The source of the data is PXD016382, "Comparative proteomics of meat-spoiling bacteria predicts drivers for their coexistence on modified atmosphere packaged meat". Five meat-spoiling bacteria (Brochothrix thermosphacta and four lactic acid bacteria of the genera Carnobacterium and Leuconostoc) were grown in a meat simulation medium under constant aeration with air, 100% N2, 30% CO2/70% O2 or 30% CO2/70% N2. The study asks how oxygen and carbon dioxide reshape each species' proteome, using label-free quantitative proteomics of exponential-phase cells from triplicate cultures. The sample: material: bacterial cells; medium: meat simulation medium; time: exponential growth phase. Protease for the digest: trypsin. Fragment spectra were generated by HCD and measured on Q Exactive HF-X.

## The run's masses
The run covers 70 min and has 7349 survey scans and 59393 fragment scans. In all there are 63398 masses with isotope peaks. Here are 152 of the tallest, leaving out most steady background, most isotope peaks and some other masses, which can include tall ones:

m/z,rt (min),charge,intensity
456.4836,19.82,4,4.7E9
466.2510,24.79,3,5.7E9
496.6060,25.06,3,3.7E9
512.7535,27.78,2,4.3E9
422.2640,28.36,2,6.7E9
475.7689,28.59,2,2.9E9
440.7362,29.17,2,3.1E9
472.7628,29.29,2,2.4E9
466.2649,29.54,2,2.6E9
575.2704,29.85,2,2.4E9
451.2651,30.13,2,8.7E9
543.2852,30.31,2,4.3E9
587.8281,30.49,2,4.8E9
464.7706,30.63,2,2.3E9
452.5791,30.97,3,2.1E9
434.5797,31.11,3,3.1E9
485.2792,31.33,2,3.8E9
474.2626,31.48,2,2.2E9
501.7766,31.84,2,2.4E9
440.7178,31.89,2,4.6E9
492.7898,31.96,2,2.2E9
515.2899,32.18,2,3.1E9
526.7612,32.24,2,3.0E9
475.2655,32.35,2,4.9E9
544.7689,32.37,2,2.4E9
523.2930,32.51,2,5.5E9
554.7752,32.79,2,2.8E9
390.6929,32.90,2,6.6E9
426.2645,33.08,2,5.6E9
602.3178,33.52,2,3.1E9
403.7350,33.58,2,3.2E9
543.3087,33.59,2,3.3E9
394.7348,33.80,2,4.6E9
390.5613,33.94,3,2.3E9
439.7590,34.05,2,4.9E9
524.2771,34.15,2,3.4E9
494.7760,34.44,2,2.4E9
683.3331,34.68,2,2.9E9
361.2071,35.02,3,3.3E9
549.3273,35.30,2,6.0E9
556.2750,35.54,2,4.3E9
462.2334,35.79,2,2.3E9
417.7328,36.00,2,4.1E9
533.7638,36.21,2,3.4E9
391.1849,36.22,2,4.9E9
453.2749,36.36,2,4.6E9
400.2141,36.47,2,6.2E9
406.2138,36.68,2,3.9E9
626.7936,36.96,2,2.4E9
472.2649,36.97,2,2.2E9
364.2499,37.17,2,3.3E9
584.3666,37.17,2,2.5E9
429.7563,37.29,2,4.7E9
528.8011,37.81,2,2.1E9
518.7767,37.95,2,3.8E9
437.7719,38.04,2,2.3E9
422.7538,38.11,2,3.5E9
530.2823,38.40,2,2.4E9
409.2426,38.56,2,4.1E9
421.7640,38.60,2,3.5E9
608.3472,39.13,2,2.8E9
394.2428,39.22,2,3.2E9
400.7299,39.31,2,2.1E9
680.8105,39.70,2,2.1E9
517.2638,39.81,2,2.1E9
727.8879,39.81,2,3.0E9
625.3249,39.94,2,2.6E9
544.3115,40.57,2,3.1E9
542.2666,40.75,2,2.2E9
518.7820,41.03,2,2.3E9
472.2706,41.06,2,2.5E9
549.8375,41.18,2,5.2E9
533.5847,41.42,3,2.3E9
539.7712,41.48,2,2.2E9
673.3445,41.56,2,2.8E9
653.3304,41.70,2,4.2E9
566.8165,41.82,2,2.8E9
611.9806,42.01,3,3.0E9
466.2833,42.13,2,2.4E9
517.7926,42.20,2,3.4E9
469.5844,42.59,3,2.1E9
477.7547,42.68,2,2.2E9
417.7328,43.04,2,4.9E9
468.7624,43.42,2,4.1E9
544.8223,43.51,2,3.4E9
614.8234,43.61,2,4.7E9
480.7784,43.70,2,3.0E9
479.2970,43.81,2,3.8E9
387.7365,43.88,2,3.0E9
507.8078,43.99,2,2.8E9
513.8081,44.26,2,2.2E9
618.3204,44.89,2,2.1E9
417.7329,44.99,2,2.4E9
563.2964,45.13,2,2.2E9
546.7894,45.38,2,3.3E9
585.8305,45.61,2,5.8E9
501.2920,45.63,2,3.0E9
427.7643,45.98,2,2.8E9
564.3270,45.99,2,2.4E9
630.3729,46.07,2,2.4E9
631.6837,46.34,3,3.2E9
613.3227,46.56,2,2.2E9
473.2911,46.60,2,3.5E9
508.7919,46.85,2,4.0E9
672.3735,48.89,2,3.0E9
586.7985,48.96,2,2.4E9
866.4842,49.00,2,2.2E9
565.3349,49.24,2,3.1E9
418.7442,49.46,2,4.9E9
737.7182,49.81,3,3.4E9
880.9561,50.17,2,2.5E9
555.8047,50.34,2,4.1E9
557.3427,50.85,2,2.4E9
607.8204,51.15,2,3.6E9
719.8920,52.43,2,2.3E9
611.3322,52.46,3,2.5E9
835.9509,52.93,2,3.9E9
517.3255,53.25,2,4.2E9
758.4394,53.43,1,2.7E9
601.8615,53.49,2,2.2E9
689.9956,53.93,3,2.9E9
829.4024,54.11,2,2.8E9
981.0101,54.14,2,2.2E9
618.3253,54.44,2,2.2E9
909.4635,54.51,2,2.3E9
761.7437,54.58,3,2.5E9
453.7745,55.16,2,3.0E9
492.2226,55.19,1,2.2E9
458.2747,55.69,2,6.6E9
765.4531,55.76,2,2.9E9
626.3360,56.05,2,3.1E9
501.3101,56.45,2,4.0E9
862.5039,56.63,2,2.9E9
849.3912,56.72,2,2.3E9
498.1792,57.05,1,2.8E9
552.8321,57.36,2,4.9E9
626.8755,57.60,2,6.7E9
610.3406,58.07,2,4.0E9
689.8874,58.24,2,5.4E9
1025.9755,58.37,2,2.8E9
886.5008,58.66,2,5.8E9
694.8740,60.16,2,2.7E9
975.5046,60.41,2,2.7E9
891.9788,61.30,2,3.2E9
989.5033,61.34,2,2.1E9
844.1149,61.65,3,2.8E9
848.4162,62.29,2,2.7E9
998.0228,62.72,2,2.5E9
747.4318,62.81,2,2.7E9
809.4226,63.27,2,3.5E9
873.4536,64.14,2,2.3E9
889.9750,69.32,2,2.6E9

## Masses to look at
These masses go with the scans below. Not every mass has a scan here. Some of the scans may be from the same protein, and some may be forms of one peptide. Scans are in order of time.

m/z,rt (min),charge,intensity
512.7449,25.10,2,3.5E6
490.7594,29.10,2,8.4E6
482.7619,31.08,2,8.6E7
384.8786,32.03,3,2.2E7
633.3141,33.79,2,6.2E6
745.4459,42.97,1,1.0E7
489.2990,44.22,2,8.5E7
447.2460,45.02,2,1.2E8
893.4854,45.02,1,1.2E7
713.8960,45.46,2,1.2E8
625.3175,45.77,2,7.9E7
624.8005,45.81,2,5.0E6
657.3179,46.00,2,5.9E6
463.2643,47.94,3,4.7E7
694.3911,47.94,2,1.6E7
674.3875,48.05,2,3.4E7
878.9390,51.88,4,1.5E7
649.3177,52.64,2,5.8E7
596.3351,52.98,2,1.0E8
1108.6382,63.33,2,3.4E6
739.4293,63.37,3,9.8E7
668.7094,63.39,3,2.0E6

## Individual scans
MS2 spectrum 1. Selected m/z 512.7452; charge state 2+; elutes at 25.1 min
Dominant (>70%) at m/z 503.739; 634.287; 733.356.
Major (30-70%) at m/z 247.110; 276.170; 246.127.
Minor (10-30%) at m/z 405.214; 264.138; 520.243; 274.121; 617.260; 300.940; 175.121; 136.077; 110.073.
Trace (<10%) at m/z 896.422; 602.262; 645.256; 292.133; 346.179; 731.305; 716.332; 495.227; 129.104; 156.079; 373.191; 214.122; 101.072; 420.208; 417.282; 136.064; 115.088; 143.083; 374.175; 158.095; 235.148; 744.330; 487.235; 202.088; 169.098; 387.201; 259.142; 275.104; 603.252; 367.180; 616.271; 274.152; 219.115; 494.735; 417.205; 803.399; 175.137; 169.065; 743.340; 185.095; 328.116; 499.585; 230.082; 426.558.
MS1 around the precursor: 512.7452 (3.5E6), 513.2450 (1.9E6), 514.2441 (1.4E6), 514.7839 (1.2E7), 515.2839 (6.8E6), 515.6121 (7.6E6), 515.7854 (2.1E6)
Peak annotations: 175.121 (y1 +R), 276.170 (y2 +T), 405.214 (y3 +E), 520.243 (y4 +D), 634.287 (y5 +N), 733.356 (y6 +V), 367.180 (y6++), 896.422 (y7 +Y), 292.133 (b2 +QY), 158.095 (y1-NH3), 259.142 (y2-NH3), 387.201 (y3-H2O), 616.271 (y5-H2O), 617.260 (y5-NH3), 716.332 (y6-NH3), 274.121 (b2-H2O), 275.104 (b2-NH3), 373.191 (b3-H2O), 374.175 (b3-NH3), 487.235 (b4-H2O), 602.262 (b5-H2O), 603.252 (b5-NH3), 731.305 (b6-H2O), 101.072 (a1), 264.138 (a2), 503.739 (parent-H2O++), 214.122 (int(VN)), 230.082 (int(ND)), 136.077 (immonium Y)
Sequence: QYVNDETR, very high, 99%

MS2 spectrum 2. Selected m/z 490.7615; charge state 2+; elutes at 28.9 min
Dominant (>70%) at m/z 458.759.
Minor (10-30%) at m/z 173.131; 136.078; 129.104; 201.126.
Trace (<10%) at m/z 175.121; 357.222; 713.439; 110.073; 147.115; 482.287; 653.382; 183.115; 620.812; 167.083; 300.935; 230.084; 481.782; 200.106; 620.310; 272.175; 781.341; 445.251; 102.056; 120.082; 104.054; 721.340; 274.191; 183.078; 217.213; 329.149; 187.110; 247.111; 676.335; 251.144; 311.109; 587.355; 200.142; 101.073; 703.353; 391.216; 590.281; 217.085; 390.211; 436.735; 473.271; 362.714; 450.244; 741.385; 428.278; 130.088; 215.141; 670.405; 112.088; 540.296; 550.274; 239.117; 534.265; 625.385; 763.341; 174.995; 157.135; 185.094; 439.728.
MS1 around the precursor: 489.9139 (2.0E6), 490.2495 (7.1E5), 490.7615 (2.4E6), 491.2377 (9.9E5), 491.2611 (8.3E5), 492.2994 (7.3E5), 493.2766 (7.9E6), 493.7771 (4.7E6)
Peak annotations: 175.121 (y1 +R), 272.175 (y2 +P), 428.278 (y3 +R), 670.405 (y5 +LE), 311.109 (b2 +YM[+15.9949]), 540.296 (y4-NH3), 653.382 (y5-NH3), 247.111 (b2-CH4SO), 458.759 (parent-CH4SO++), 102.056 (immonium E), 104.054 (immonium M), 112.088 (immonium R-NH3), 136.078 (immonium Y)
Sequence: YM[+15.9949]LERPR, high, 90%

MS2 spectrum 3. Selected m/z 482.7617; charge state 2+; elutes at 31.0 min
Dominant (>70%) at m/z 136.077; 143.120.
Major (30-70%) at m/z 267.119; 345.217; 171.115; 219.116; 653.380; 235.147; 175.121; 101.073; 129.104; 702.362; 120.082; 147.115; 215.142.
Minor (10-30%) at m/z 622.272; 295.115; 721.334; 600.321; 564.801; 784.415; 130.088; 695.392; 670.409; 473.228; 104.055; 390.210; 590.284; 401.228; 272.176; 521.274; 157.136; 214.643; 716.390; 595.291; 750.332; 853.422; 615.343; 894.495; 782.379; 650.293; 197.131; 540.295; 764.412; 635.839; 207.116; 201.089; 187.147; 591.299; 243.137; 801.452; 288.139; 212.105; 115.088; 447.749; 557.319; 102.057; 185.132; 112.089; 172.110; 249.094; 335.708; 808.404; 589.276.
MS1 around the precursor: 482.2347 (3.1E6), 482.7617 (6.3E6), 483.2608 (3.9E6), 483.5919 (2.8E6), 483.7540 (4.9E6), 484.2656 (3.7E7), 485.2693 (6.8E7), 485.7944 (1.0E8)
Compared with scan 2, this peptide measures about 16.00 Da lighter. Recurring here: scan 2's y1, y2 and y5. Shifted by that mass: scan 2's b2 to 295.115.
Peak annotations: 175.121 (y1 +R), 272.176 (y2 +P), 557.319 (y4 +ER), 670.409 (y5 +L), 335.708 (y5++), 801.452 (y6 +M), 401.228 (y6++), 295.115 (b2 +YM), 540.295 (y4-NH3), 653.380 (y5-NH3), 267.119 (a2), 102.057 (immonium E), 104.055 (immonium M), 112.089 (immonium R-NH3), 136.077 (immonium Y)
Sequence: YMLERPR, very high, 99%

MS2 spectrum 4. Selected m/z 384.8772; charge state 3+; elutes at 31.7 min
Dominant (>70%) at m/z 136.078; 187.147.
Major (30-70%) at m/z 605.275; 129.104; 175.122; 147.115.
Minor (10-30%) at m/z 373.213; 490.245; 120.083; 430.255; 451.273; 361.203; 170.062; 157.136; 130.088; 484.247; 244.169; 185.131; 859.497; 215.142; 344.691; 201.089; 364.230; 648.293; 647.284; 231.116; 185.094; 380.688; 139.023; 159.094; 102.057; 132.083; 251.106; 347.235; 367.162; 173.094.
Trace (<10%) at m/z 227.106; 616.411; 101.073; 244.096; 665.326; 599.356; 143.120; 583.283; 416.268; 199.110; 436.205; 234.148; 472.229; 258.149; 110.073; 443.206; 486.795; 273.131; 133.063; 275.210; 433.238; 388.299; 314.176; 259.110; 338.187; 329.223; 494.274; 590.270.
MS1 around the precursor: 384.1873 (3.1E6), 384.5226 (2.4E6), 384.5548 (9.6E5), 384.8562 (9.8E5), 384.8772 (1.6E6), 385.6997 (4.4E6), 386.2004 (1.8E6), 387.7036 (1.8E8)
Peak annotations: none made
Sequence: unassigned

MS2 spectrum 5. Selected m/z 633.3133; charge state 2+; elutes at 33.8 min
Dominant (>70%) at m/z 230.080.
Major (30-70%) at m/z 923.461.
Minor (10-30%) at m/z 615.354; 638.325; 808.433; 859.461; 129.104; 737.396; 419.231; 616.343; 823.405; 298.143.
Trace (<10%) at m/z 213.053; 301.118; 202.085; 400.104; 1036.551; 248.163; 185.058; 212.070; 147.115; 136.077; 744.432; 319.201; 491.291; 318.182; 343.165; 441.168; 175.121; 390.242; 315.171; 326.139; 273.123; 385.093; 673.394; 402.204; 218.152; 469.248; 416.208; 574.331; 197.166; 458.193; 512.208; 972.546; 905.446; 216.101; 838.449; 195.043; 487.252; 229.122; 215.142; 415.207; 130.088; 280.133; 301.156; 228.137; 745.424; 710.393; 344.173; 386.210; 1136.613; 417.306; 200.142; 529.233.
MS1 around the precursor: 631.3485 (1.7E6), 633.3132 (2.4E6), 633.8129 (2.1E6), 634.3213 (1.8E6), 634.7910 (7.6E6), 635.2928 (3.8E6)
Peak annotations: 147.115 (y1 +K), 248.163 (y2 +T), 319.201 (y3 +A), 390.242 (y4 +A), 491.291 (y5 +T), 638.325 (y6 +M[+15.9949]), 737.396 (y7 +V), 808.433 (y8 +A), 923.461 (y9 +D), 1036.551 (y10 +I), 230.080 (b2 +DN), 343.165 (b3 +I), 458.193 (b4 +D), 529.233 (b5 +A), 129.104 (y1-H2O), 130.088 (y1-NH3), 574.331 (y6-CH4SO), 673.394 (y7-CH4SO), 744.432 (y8-CH4SO), 859.461 (y9-CH4SO), 905.446 (y9-H2O), 972.546 (y10-CH4SO), 212.070 (b2-H2O), 213.053 (b2-NH3), 326.139 (b3-NH3), 441.168 (b4-NH3), 512.208 (b5-NH3), 202.085 (a2), 315.171 (a3), 200.142 (int(NI-CO)), 228.137 (int(NI)), 229.122 (int(ID))
Sequence: DNIDAVM[+15.9949]TAATK, very high, 99%

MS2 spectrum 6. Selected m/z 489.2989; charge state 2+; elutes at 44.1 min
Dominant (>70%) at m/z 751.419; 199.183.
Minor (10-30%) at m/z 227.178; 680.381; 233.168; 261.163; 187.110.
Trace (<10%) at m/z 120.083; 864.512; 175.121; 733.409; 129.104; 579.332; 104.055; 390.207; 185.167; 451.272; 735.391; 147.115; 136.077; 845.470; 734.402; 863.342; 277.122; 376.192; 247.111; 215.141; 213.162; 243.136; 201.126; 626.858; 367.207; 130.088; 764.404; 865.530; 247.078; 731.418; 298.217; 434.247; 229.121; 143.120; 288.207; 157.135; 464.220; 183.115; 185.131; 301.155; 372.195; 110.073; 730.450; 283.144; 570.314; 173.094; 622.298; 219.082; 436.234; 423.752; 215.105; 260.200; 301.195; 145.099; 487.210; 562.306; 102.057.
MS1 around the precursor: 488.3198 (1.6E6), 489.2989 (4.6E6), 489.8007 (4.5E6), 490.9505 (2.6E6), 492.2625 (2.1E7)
Peak annotations: 175.121 (y1 +R), 288.207 (y2 +L), 451.272 (y3 +Y), 579.332 (y4 +Q), 680.381 (y5 +T), 751.419 (y6 +A), 864.512 (y7 +I), 227.178 (b2 +LI), 298.217 (b3 +A), 434.247 (y3-NH3), 562.306 (y4-NH3), 733.409 (y6-H2O), 367.207 (y6-H2O++), 423.752 (y7-H2O++), 199.183 (a2), 145.099 (int(AT-CO)), 157.135 (int(IA-CO)), 173.094 (int(AT)), 185.131 (int(IA)), 283.144 (int(ATQ-H2O)), 301.155 (int(ATQ)), 464.220 (int(ATQY)), 136.077 (immonium Y)
Sequence: LIATQYLR, very high, 99%

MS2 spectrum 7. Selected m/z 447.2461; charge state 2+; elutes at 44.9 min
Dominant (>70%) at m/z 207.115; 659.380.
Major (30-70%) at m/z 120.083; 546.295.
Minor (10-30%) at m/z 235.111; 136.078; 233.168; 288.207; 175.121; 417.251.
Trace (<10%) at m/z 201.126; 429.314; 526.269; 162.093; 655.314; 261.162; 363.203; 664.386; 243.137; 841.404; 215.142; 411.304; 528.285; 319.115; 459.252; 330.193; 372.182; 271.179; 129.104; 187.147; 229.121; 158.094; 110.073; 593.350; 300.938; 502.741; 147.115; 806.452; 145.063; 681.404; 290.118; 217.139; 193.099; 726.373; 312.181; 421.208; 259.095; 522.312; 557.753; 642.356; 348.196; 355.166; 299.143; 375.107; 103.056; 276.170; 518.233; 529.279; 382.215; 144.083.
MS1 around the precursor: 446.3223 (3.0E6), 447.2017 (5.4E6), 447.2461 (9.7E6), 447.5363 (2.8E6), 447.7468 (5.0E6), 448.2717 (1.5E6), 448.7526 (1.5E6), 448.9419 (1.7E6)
Peak annotations: 175.121 (y1 +R), 288.207 (y2 +I), 417.251 (y3 +E), 546.295 (y4 +E), 659.380 (y5 +I), 330.193 (y5++), 806.452 (y6 +F), 235.111 (b2 +SF), 348.196 (b3 +I), 158.094 (y1-NH3), 271.179 (y2-NH3), 528.285 (y4-H2O), 642.356 (y5-NH3), 207.115 (a2), 215.142 (int(IE-CO)), 233.168 (int(FI-CO)), 243.137 (int(IE)), 259.095 (int(EE)), 261.162 (int(FI)), 372.182 (int(IEE)), 120.083 (immonium F)
Sequence: SFIEEIR, very high, 99%

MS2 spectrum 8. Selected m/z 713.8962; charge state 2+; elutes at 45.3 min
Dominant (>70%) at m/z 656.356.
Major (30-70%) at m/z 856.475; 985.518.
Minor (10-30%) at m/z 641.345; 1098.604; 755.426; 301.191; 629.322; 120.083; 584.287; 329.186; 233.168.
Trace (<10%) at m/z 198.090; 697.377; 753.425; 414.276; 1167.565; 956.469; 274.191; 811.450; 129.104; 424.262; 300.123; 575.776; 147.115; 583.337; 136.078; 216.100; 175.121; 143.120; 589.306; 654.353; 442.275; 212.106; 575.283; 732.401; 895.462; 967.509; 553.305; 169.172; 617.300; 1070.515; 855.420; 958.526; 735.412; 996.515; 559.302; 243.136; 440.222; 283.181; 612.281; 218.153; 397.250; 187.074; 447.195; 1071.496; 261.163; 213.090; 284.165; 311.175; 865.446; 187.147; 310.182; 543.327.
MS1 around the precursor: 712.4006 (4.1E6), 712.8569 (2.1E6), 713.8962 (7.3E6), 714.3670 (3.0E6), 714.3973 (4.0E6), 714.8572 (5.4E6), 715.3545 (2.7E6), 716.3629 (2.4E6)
Peak annotations: 175.121 (y1 +R), 559.302 (y7), 656.356 (y8 +P), 755.426 (y9 +V), 856.475 (y10 +T), 985.518 (y11 +E), 1098.604 (y12 +L), 216.100 (b3 +GTG), 329.186 (b4 +L), 442.275 (b5 +L), 967.509 (y11-H2O), 198.090 (b3-H2O), 311.175 (b4-H2O), 424.262 (b5-H2O), 553.305 (b6-H2O), 654.353 (b7-H2O), 753.425 (b8-H2O), 301.191 (a4), 414.276 (a5), 243.136 (int(LE))
Sequence: GTGLLETVPGAAGGAR, very high, 99%

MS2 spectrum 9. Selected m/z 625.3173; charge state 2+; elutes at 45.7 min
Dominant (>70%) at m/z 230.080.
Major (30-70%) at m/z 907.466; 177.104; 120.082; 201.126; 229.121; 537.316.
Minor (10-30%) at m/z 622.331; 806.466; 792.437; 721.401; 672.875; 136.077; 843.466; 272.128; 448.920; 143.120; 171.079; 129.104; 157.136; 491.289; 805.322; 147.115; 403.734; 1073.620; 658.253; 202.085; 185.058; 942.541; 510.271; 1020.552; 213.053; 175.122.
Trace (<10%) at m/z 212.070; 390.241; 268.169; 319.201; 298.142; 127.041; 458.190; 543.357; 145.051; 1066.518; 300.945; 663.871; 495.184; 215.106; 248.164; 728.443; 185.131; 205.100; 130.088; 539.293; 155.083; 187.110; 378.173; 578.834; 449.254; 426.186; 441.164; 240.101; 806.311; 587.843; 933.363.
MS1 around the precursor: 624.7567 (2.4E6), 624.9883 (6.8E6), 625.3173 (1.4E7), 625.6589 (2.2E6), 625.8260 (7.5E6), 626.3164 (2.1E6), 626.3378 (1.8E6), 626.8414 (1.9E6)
Compared with scan 5, this peptide measures about 15.99 Da lighter. The peaks in common include that scan's b2, b4, y1, y2, y3, y4 and y5. Moved by the same mass: that scan's y6 to 622.331, y7 to 721.401, y8 to 792.437, y9 to 907.466, y10 to 1020.552.
Peak annotations: 147.115 (y1 +K), 248.164 (y2 +T), 319.201 (y3 +A), 390.241 (y4 +A), 491.289 (y5 +T), 622.331 (y6 +M), 721.401 (y7 +V), 792.437 (y8 +A), 907.466 (y9 +D), 1020.552 (y10 +I), 230.080 (b2 +DN), 458.190 (b4 +ID), 129.104 (y1-H2O), 130.088 (y1-NH3), 212.070 (b2-H2O), 213.053 (b2-NH3), 441.164 (b4-NH3), 202.085 (a2)
Sequence: DNIDAVMTAATK, very high, 99%

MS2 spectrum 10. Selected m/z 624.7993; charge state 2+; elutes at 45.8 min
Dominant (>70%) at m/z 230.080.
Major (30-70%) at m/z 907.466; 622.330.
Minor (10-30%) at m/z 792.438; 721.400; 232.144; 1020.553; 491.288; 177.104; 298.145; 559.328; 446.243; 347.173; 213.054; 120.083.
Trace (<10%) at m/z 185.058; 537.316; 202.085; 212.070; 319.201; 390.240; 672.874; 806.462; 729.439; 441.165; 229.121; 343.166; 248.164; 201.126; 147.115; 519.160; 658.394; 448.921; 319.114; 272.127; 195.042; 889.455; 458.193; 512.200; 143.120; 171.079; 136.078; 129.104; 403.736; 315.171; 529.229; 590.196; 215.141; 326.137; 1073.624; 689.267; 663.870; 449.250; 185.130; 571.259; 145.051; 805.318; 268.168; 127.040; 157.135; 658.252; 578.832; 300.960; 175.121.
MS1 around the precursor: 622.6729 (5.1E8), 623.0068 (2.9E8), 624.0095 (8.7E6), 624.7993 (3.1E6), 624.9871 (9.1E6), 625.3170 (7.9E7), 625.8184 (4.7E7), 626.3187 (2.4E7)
Peak annotations: none made
Sequence: no confident match

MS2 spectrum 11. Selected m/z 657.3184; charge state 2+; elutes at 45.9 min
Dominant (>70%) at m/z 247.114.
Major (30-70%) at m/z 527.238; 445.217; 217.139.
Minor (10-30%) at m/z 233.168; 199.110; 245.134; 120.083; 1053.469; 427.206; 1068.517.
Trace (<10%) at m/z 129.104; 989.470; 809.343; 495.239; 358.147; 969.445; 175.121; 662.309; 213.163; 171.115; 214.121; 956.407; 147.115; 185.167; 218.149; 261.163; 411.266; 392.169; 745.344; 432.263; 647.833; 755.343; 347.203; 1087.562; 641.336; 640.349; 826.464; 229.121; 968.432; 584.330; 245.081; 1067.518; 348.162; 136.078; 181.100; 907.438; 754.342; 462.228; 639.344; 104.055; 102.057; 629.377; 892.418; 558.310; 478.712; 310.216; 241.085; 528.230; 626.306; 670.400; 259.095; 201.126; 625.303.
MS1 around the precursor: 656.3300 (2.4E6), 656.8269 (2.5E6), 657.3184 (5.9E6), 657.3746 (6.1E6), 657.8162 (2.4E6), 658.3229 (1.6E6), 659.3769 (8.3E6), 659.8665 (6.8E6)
Peak annotations: 147.115 (y1 +K), 462.228 (y4 +DEA), 662.309 (y6 +AE), 809.343 (y7 +M[+15.9949]), 956.407 (y8 +F), 478.712 (y8++), 1053.469 (y9 +P), 527.238 (y9++), 261.163 (b2 +FI), 129.104 (y1-H2O), 201.126 (y2-NH3), 745.344 (y7-CH4SO), 892.418 (y8-CH4SO), 989.470 (y9-CH4SO), 495.239 (y9-CH4SO++), 233.168 (a2), 392.169 (int(PFM[+15.9949])), 102.057 (immonium E), 104.055 (immonium M), 120.083 (immonium F)
Sequence: FIPFM[+15.9949]AEDEAK, very high, 99%

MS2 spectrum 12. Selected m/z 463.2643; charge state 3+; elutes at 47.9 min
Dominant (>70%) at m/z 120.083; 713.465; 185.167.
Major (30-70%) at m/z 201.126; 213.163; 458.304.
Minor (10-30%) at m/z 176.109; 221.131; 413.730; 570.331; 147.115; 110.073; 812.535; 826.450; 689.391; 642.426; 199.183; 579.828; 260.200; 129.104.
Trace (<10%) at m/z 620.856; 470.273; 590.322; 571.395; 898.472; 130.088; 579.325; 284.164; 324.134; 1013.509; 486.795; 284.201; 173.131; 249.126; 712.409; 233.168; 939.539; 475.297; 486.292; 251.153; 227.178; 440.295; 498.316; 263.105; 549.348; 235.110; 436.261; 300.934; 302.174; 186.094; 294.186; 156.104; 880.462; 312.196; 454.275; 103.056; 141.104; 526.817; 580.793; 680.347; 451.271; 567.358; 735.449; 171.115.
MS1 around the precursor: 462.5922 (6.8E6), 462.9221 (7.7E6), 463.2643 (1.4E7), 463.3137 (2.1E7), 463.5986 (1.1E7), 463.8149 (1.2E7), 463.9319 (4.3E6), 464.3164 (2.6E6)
Peak annotations: 147.115 (y1 +K), 260.200 (y2 +L), 475.297 (y4 +TN), 590.322 (y5 +D), 689.391 (y6 +V), 826.450 (y7 +H), 413.730 (y7++), 939.539 (y8 +L), 470.273 (y8++), 526.817 (y9++ +L), 570.331 (y10++ +S), 620.856 (y11++ +T), 249.126 (b2 +FT), 129.104 (y1-H2O), 130.088 (y1-NH3), 221.131 (a2), 284.164 (int(TSL-H2O)), 302.174 (int(TSL)), 451.271 (int(SLLH)), 110.073 (immonium H), 120.083 (immonium F)
Sequence: FTSLLHVDTNLK, very high, 99%

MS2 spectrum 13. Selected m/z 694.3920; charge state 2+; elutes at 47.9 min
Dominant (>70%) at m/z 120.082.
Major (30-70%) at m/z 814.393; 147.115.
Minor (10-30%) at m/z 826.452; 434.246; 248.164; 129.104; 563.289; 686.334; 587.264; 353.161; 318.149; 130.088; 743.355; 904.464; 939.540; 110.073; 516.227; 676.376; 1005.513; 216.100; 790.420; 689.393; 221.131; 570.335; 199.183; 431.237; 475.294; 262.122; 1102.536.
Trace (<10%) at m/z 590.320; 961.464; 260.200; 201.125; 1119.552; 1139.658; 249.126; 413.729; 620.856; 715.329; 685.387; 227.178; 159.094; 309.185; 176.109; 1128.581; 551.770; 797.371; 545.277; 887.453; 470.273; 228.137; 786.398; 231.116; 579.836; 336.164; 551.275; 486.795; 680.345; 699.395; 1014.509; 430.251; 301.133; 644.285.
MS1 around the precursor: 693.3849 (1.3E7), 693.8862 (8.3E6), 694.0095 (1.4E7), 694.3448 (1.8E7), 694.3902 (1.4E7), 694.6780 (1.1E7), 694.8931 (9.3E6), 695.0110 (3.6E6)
Same neutral mass as scan 12, in a different charge state and at about the same time. Recurring here: that scan's y5, y6, y7, y7++, y8, y8++, y10++ and y11++.
Peak annotations: 147.115 (y1 +K), 260.200 (y2 +L), 475.294 (y4 +TN), 590.320 (y5 +D), 689.393 (y6 +V), 826.452 (y7 +H), 413.729 (y7++), 939.540 (y8 +L), 470.273 (y8++), 1139.658 (y10 +SL), 570.335 (y10++), 620.856 (y11++ +T), 249.126 (b2 +FT), 336.164 (b3 +S), 699.395 (b6 +LLH), 1128.581 (b10), 129.104 (y1-H2O), 130.088 (y1-NH3), 231.116 (b2-H2O), 318.149 (b3-H2O), 431.237 (b4-H2O), 221.131 (a2), 685.387 (parent-H2O++), 199.183 (int(LL-CO)), 201.125 (int(SL)), 227.178 (int(LL)), 228.137 (int(NL)), 110.073 (immonium H), 120.082 (immonium F)
Sequence: FTSLLHVDTNLK, very high, 99%
Apparently also in the isolation window: TNHYAVGAFNTNNLEWTK/3 at m/z 694.01, with 216.100 (b2), 248.164 (y2), 353.161 (b3), 434.246 (y3), 516.227 (b4), 563.289 (y4), 587.264 (b5), 676.376 (y5), 686.334 (b6), 743.355 (b7), 790.420 (y6), 814.393 (b8), 904.464 (y7), 961.464 (b9), 1005.513 (y8), 1119.552 (y9)

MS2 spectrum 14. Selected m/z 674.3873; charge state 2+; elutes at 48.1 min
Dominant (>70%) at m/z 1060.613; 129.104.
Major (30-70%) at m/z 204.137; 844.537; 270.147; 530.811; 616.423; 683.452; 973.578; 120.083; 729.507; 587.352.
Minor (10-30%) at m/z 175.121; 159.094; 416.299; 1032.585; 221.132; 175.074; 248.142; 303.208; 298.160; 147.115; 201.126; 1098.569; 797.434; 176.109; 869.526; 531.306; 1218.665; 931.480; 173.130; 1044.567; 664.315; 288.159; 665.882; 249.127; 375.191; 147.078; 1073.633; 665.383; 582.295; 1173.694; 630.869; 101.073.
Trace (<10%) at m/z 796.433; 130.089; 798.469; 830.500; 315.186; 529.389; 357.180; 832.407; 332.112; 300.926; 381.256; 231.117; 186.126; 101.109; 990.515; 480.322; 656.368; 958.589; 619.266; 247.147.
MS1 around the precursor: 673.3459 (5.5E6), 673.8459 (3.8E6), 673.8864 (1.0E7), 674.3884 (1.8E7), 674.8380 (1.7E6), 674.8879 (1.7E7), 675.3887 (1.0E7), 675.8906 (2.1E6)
Peak annotations: 175.121 (y1 +R), 416.299 (y3 +LK), 529.389 (y4 +I), 616.423 (y5 +S), 729.507 (y6 +L), 844.537 (y7 +D), 973.578 (y8 +E), 1060.613 (y9 +S), 530.811 (y9++), 1173.694 (y10 +I), 587.352 (y10++), 630.869 (y11++ +S), 175.074 (b2 +SS), 288.159 (b3 +I), 375.191 (b4 +S), 619.266 (b6 +ED), 270.147 (b3-H2O), 357.180 (b4-H2O), 147.078 (a2), 665.383 (parent-H2O++), 173.130 (int(SI-CO)), 201.126 (int(SI)), 332.112 (int(SED)), 101.109 (immonium K), 665.882 (parent-H2O++ isotope)
Sequence: SSISEDLSILKR, very high, 99%

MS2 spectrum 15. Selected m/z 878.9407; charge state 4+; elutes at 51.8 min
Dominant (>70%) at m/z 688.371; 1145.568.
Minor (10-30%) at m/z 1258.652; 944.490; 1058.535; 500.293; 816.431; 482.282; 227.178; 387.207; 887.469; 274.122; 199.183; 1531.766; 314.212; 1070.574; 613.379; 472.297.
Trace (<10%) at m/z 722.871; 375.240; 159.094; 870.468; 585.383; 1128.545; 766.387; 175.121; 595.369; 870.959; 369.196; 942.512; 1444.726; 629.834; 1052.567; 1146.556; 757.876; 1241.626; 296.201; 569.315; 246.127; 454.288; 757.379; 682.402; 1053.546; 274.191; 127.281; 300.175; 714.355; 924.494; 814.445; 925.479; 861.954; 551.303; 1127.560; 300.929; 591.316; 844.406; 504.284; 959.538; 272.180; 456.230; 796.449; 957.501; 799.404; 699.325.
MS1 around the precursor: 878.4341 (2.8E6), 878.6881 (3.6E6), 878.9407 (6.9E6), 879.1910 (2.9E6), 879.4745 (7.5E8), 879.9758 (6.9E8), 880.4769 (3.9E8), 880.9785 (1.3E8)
Peak annotations: none made
Sequence: unassigned

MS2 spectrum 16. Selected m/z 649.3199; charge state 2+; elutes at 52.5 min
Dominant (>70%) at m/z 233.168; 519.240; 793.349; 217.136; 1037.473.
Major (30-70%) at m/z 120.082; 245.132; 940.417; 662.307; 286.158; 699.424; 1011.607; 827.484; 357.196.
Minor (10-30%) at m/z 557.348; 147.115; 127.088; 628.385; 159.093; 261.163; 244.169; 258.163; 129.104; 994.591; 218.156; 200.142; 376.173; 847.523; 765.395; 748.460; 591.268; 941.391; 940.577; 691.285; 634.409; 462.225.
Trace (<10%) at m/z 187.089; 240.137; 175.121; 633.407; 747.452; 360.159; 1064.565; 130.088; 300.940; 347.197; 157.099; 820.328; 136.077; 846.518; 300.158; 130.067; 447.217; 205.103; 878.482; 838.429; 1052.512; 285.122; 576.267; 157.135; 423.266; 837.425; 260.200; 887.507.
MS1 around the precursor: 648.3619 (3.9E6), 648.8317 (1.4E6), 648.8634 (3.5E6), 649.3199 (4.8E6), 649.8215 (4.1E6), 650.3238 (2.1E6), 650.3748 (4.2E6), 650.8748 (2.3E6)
Against scan 11, the neutral mass is about 16.00 Da lighter. Recurring here: scan 11's b2, y1, y4 and y6. Moved by the same mass, divided by the ion's charge: scan 11's y7 to 793.349, y8 to 940.417, y9 to 1037.473, y9++ to 519.240.
Peak annotations: 147.115 (y1 +K), 347.197 (y3 +EA), 462.225 (y4 +D), 591.268 (y5 +E), 662.307 (y6 +A), 793.349 (y7 +M), 940.417 (y8 +F), 1037.473 (y9 +P), 519.240 (y9++), 261.163 (b2 +FI), 129.104 (y1-H2O), 130.088 (y1-NH3), 200.142 (y2-H2O), 233.168 (a2), 217.136 (int(PF-CO)), 245.132 (int(PF)), 376.173 (int(PFM)), 691.285 (int(PFMAED)), 120.082 (immonium F)
Sequence: FIPFMAEDEAK, very high, 99%
Apparently also in the isolation window: GSGTFVNPLYLK/2 at m/z 648.36, with 260.200 (y2), 423.266 (y3), 633.407 (y5), 747.452 (y6), 846.518 (y7)

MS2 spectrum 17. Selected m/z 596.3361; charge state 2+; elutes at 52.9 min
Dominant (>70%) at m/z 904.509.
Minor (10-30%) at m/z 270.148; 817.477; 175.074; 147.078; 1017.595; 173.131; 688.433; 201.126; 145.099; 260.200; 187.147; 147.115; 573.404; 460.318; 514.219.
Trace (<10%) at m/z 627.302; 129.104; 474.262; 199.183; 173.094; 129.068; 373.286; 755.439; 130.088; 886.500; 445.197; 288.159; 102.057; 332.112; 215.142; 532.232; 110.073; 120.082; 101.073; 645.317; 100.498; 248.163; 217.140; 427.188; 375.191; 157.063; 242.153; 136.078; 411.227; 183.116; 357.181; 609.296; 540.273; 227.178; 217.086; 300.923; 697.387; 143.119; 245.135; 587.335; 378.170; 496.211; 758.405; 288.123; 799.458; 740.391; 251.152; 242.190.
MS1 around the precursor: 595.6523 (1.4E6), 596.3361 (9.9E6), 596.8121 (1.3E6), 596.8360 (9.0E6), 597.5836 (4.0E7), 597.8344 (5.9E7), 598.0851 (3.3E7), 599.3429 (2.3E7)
Against scan 14, the neutral mass is about 156.10 Da lighter. Recurring here: that scan's b2, b3 and b4. Shifted by that mass: that scan's y3 to 260.200 (y2 here), y4 to 373.286 (y3 here), y5 to 460.318 (y4 here), y6 to 573.404 (y5 here), y7 to 688.433 (y6 here).
Peak annotations: 147.115 (y1 +K), 260.200 (y2 +L), 373.286 (y3 +I), 460.318 (y4 +S), 573.404 (y5 +L), 688.433 (y6 +D), 817.477 (y7 +E), 904.509 (y8 +S), 1017.595 (y9 +I), 175.074 (b2 +SS), 288.159 (b3 +I), 375.191 (b4 +S), 129.104 (y1-H2O), 130.088 (y1-NH3), 242.190 (y2-H2O), 886.500 (y8-H2O), 157.063 (b2-H2O), 270.148 (b3-H2O), 357.181 (b4-H2O), 147.078 (a2), 587.335 (parent-H2O++), 173.131 (int(SI-CO)), 183.116 (int(SI-H2O)), 199.183 (int(IL-CO)), 201.126 (int(SI)), 217.086 (int(SE)), 227.178 (int(IL)), 332.112 (int(SED)), 445.197 (int(ISED)), 102.057 (immonium E)
Sequence: SSISEDLSILK, very high, 99%

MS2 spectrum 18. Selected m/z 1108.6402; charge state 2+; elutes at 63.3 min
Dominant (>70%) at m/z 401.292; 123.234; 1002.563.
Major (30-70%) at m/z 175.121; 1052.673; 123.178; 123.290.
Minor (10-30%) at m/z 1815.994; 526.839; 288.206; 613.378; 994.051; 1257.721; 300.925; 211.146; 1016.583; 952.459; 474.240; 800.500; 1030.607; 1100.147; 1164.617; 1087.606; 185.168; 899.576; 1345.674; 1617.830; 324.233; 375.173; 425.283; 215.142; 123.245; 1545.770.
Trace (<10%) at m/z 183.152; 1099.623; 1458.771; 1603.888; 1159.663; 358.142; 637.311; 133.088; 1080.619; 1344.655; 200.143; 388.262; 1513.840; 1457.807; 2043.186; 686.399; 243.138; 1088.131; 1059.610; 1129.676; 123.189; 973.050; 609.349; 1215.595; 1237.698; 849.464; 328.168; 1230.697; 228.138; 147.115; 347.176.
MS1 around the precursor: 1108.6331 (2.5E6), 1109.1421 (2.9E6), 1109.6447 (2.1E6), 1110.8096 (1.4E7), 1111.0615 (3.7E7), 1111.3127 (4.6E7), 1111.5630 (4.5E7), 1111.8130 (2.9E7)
Peak annotations: 175.121 (y1 +R), 288.206 (y2 +L), 401.292 (y3 +I), 613.378 (y5 +PD), 1052.673 (y9), 1002.563 (y18++), 686.399 (b7), 849.464 (b8 +Y), 1164.617 (b11 +LSD), 1603.888 (b15), 1815.994 (b17 +PD), 1237.698 (y11-NH3), 1513.840 (y13-NH3), 994.051 (y18-NH3++), 185.168 (a2), 1099.623 (parent-H2O++), 1100.147 (parent-NH3++), 183.152 (int(LP-CO)), 211.146 (int(LP)), 375.173 (int(PGGY)), 474.240 (int(PGGYV)), 637.311 (int(PGGYVY))
Sequence: VLPGGYVYLSDLLGRPDILR, high, 90%

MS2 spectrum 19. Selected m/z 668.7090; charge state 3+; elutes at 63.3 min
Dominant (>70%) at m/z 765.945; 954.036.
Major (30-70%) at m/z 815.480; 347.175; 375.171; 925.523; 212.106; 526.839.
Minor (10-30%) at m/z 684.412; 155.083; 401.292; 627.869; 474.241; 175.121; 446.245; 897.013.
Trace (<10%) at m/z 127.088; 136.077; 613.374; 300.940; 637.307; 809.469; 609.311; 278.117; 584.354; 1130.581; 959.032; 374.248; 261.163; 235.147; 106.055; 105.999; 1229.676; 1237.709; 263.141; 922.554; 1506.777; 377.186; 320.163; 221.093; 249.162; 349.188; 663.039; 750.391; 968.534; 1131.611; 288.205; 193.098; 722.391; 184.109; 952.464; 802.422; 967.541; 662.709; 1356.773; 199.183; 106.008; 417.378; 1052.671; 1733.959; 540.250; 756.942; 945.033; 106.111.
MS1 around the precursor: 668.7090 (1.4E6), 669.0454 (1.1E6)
Relative to scan 18, this peptide measures about 212.16 Da lighter. Shared peaks include scan 18's y1, y2, y3, y5 and y9. Shifted by that mass: scan 18's b7 to 474.241 (b5 here), b8 to 637.307 (b6 here).
Peak annotations: 175.121 (y1 +R), 288.205 (y2 +L), 401.292 (y3 +I), 613.374 (y5 +PD), 1052.671 (y9), 526.839 (y9++), 584.354 (y10++ +D), 627.869 (y11++ +S), 684.412 (y12++ +L), 765.945 (y13++ +Y), 815.480 (y14++ +V), 897.013 (y15++ +Y), 925.523 (y16++ +G), 954.036 (y17++ +G), 155.083 (b2 +PG), 212.106 (b3 +G), 375.171 (b4 +Y), 474.241 (b5 +V), 637.307 (b6 +Y), 750.391 (b7 +L), 802.422 (b15++), 809.469 (y7-NH3), 922.554 (y8-NH3), 1237.709 (y11-NH3), 756.942 (y13-H2O++), 945.033 (y17-H2O++), 127.088 (a2), 184.109 (a3), 347.175 (a4), 446.245 (a5), 609.311 (a6), 722.391 (a7), 662.709 (parent-H2O+++), 663.039 (parent-NH3+++), 193.098 (int(GY-CO)), 221.093 (int(GY)), 235.147 (int(YV-CO)), 263.141 (int(YV)), 278.117 (int(GGY)), 320.163 (int(GYV)), 377.186 (int(GGYV)), 136.077 (immonium Y)
Sequence: PGGYVYLSDLLGRPDILR, very high, 99%

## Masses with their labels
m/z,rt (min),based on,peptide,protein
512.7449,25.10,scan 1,QYVNDETR,purR
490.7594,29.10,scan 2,YM[+15.9949]LERPR,purR
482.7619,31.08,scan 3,YMLERPR,purR
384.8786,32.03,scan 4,unknown,-
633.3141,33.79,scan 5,DNIDAVM[+15.9949]TAATK,purR
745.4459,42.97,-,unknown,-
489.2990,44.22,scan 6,LIATQYLR,purR
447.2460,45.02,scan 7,SFIEEIR,purR
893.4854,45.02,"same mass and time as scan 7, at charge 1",SFIEEIR,purR
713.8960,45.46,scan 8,GTGLLETVPGAAGGAR,purR
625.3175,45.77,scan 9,DNIDAVMTAATK,purR
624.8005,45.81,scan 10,unknown,-
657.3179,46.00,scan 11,FIPFM[+15.9949]AEDEAK,purR
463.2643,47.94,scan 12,FTSLLHVDTNLK,purR
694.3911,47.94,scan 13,FTSLLHVDTNLK,purR
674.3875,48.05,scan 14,SSISEDLSILKR,purR
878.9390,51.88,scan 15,unknown,-
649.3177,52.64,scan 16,FIPFMAEDEAK,purR
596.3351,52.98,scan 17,SSISEDLSILK,purR
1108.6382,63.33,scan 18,VLPGGYVYLSDLLGRPDILR,purR
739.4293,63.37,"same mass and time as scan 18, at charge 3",VLPGGYVYLSDLLGRPDILR,purR
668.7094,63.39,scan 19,PGGYVYLSDLLGRPDILR,purR

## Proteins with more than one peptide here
- Scans 1, 2, 3, 5, 6, 7, 8, 9, 11, 12, 13, 14, 16, 17, 18 and 19: 12 peptides of Pur operon repressor (purR, A0A9Q3SVX8). These scans cover residues 15-21, 38-49, 55-116, 121-140 and 245-256 of its 277 residues.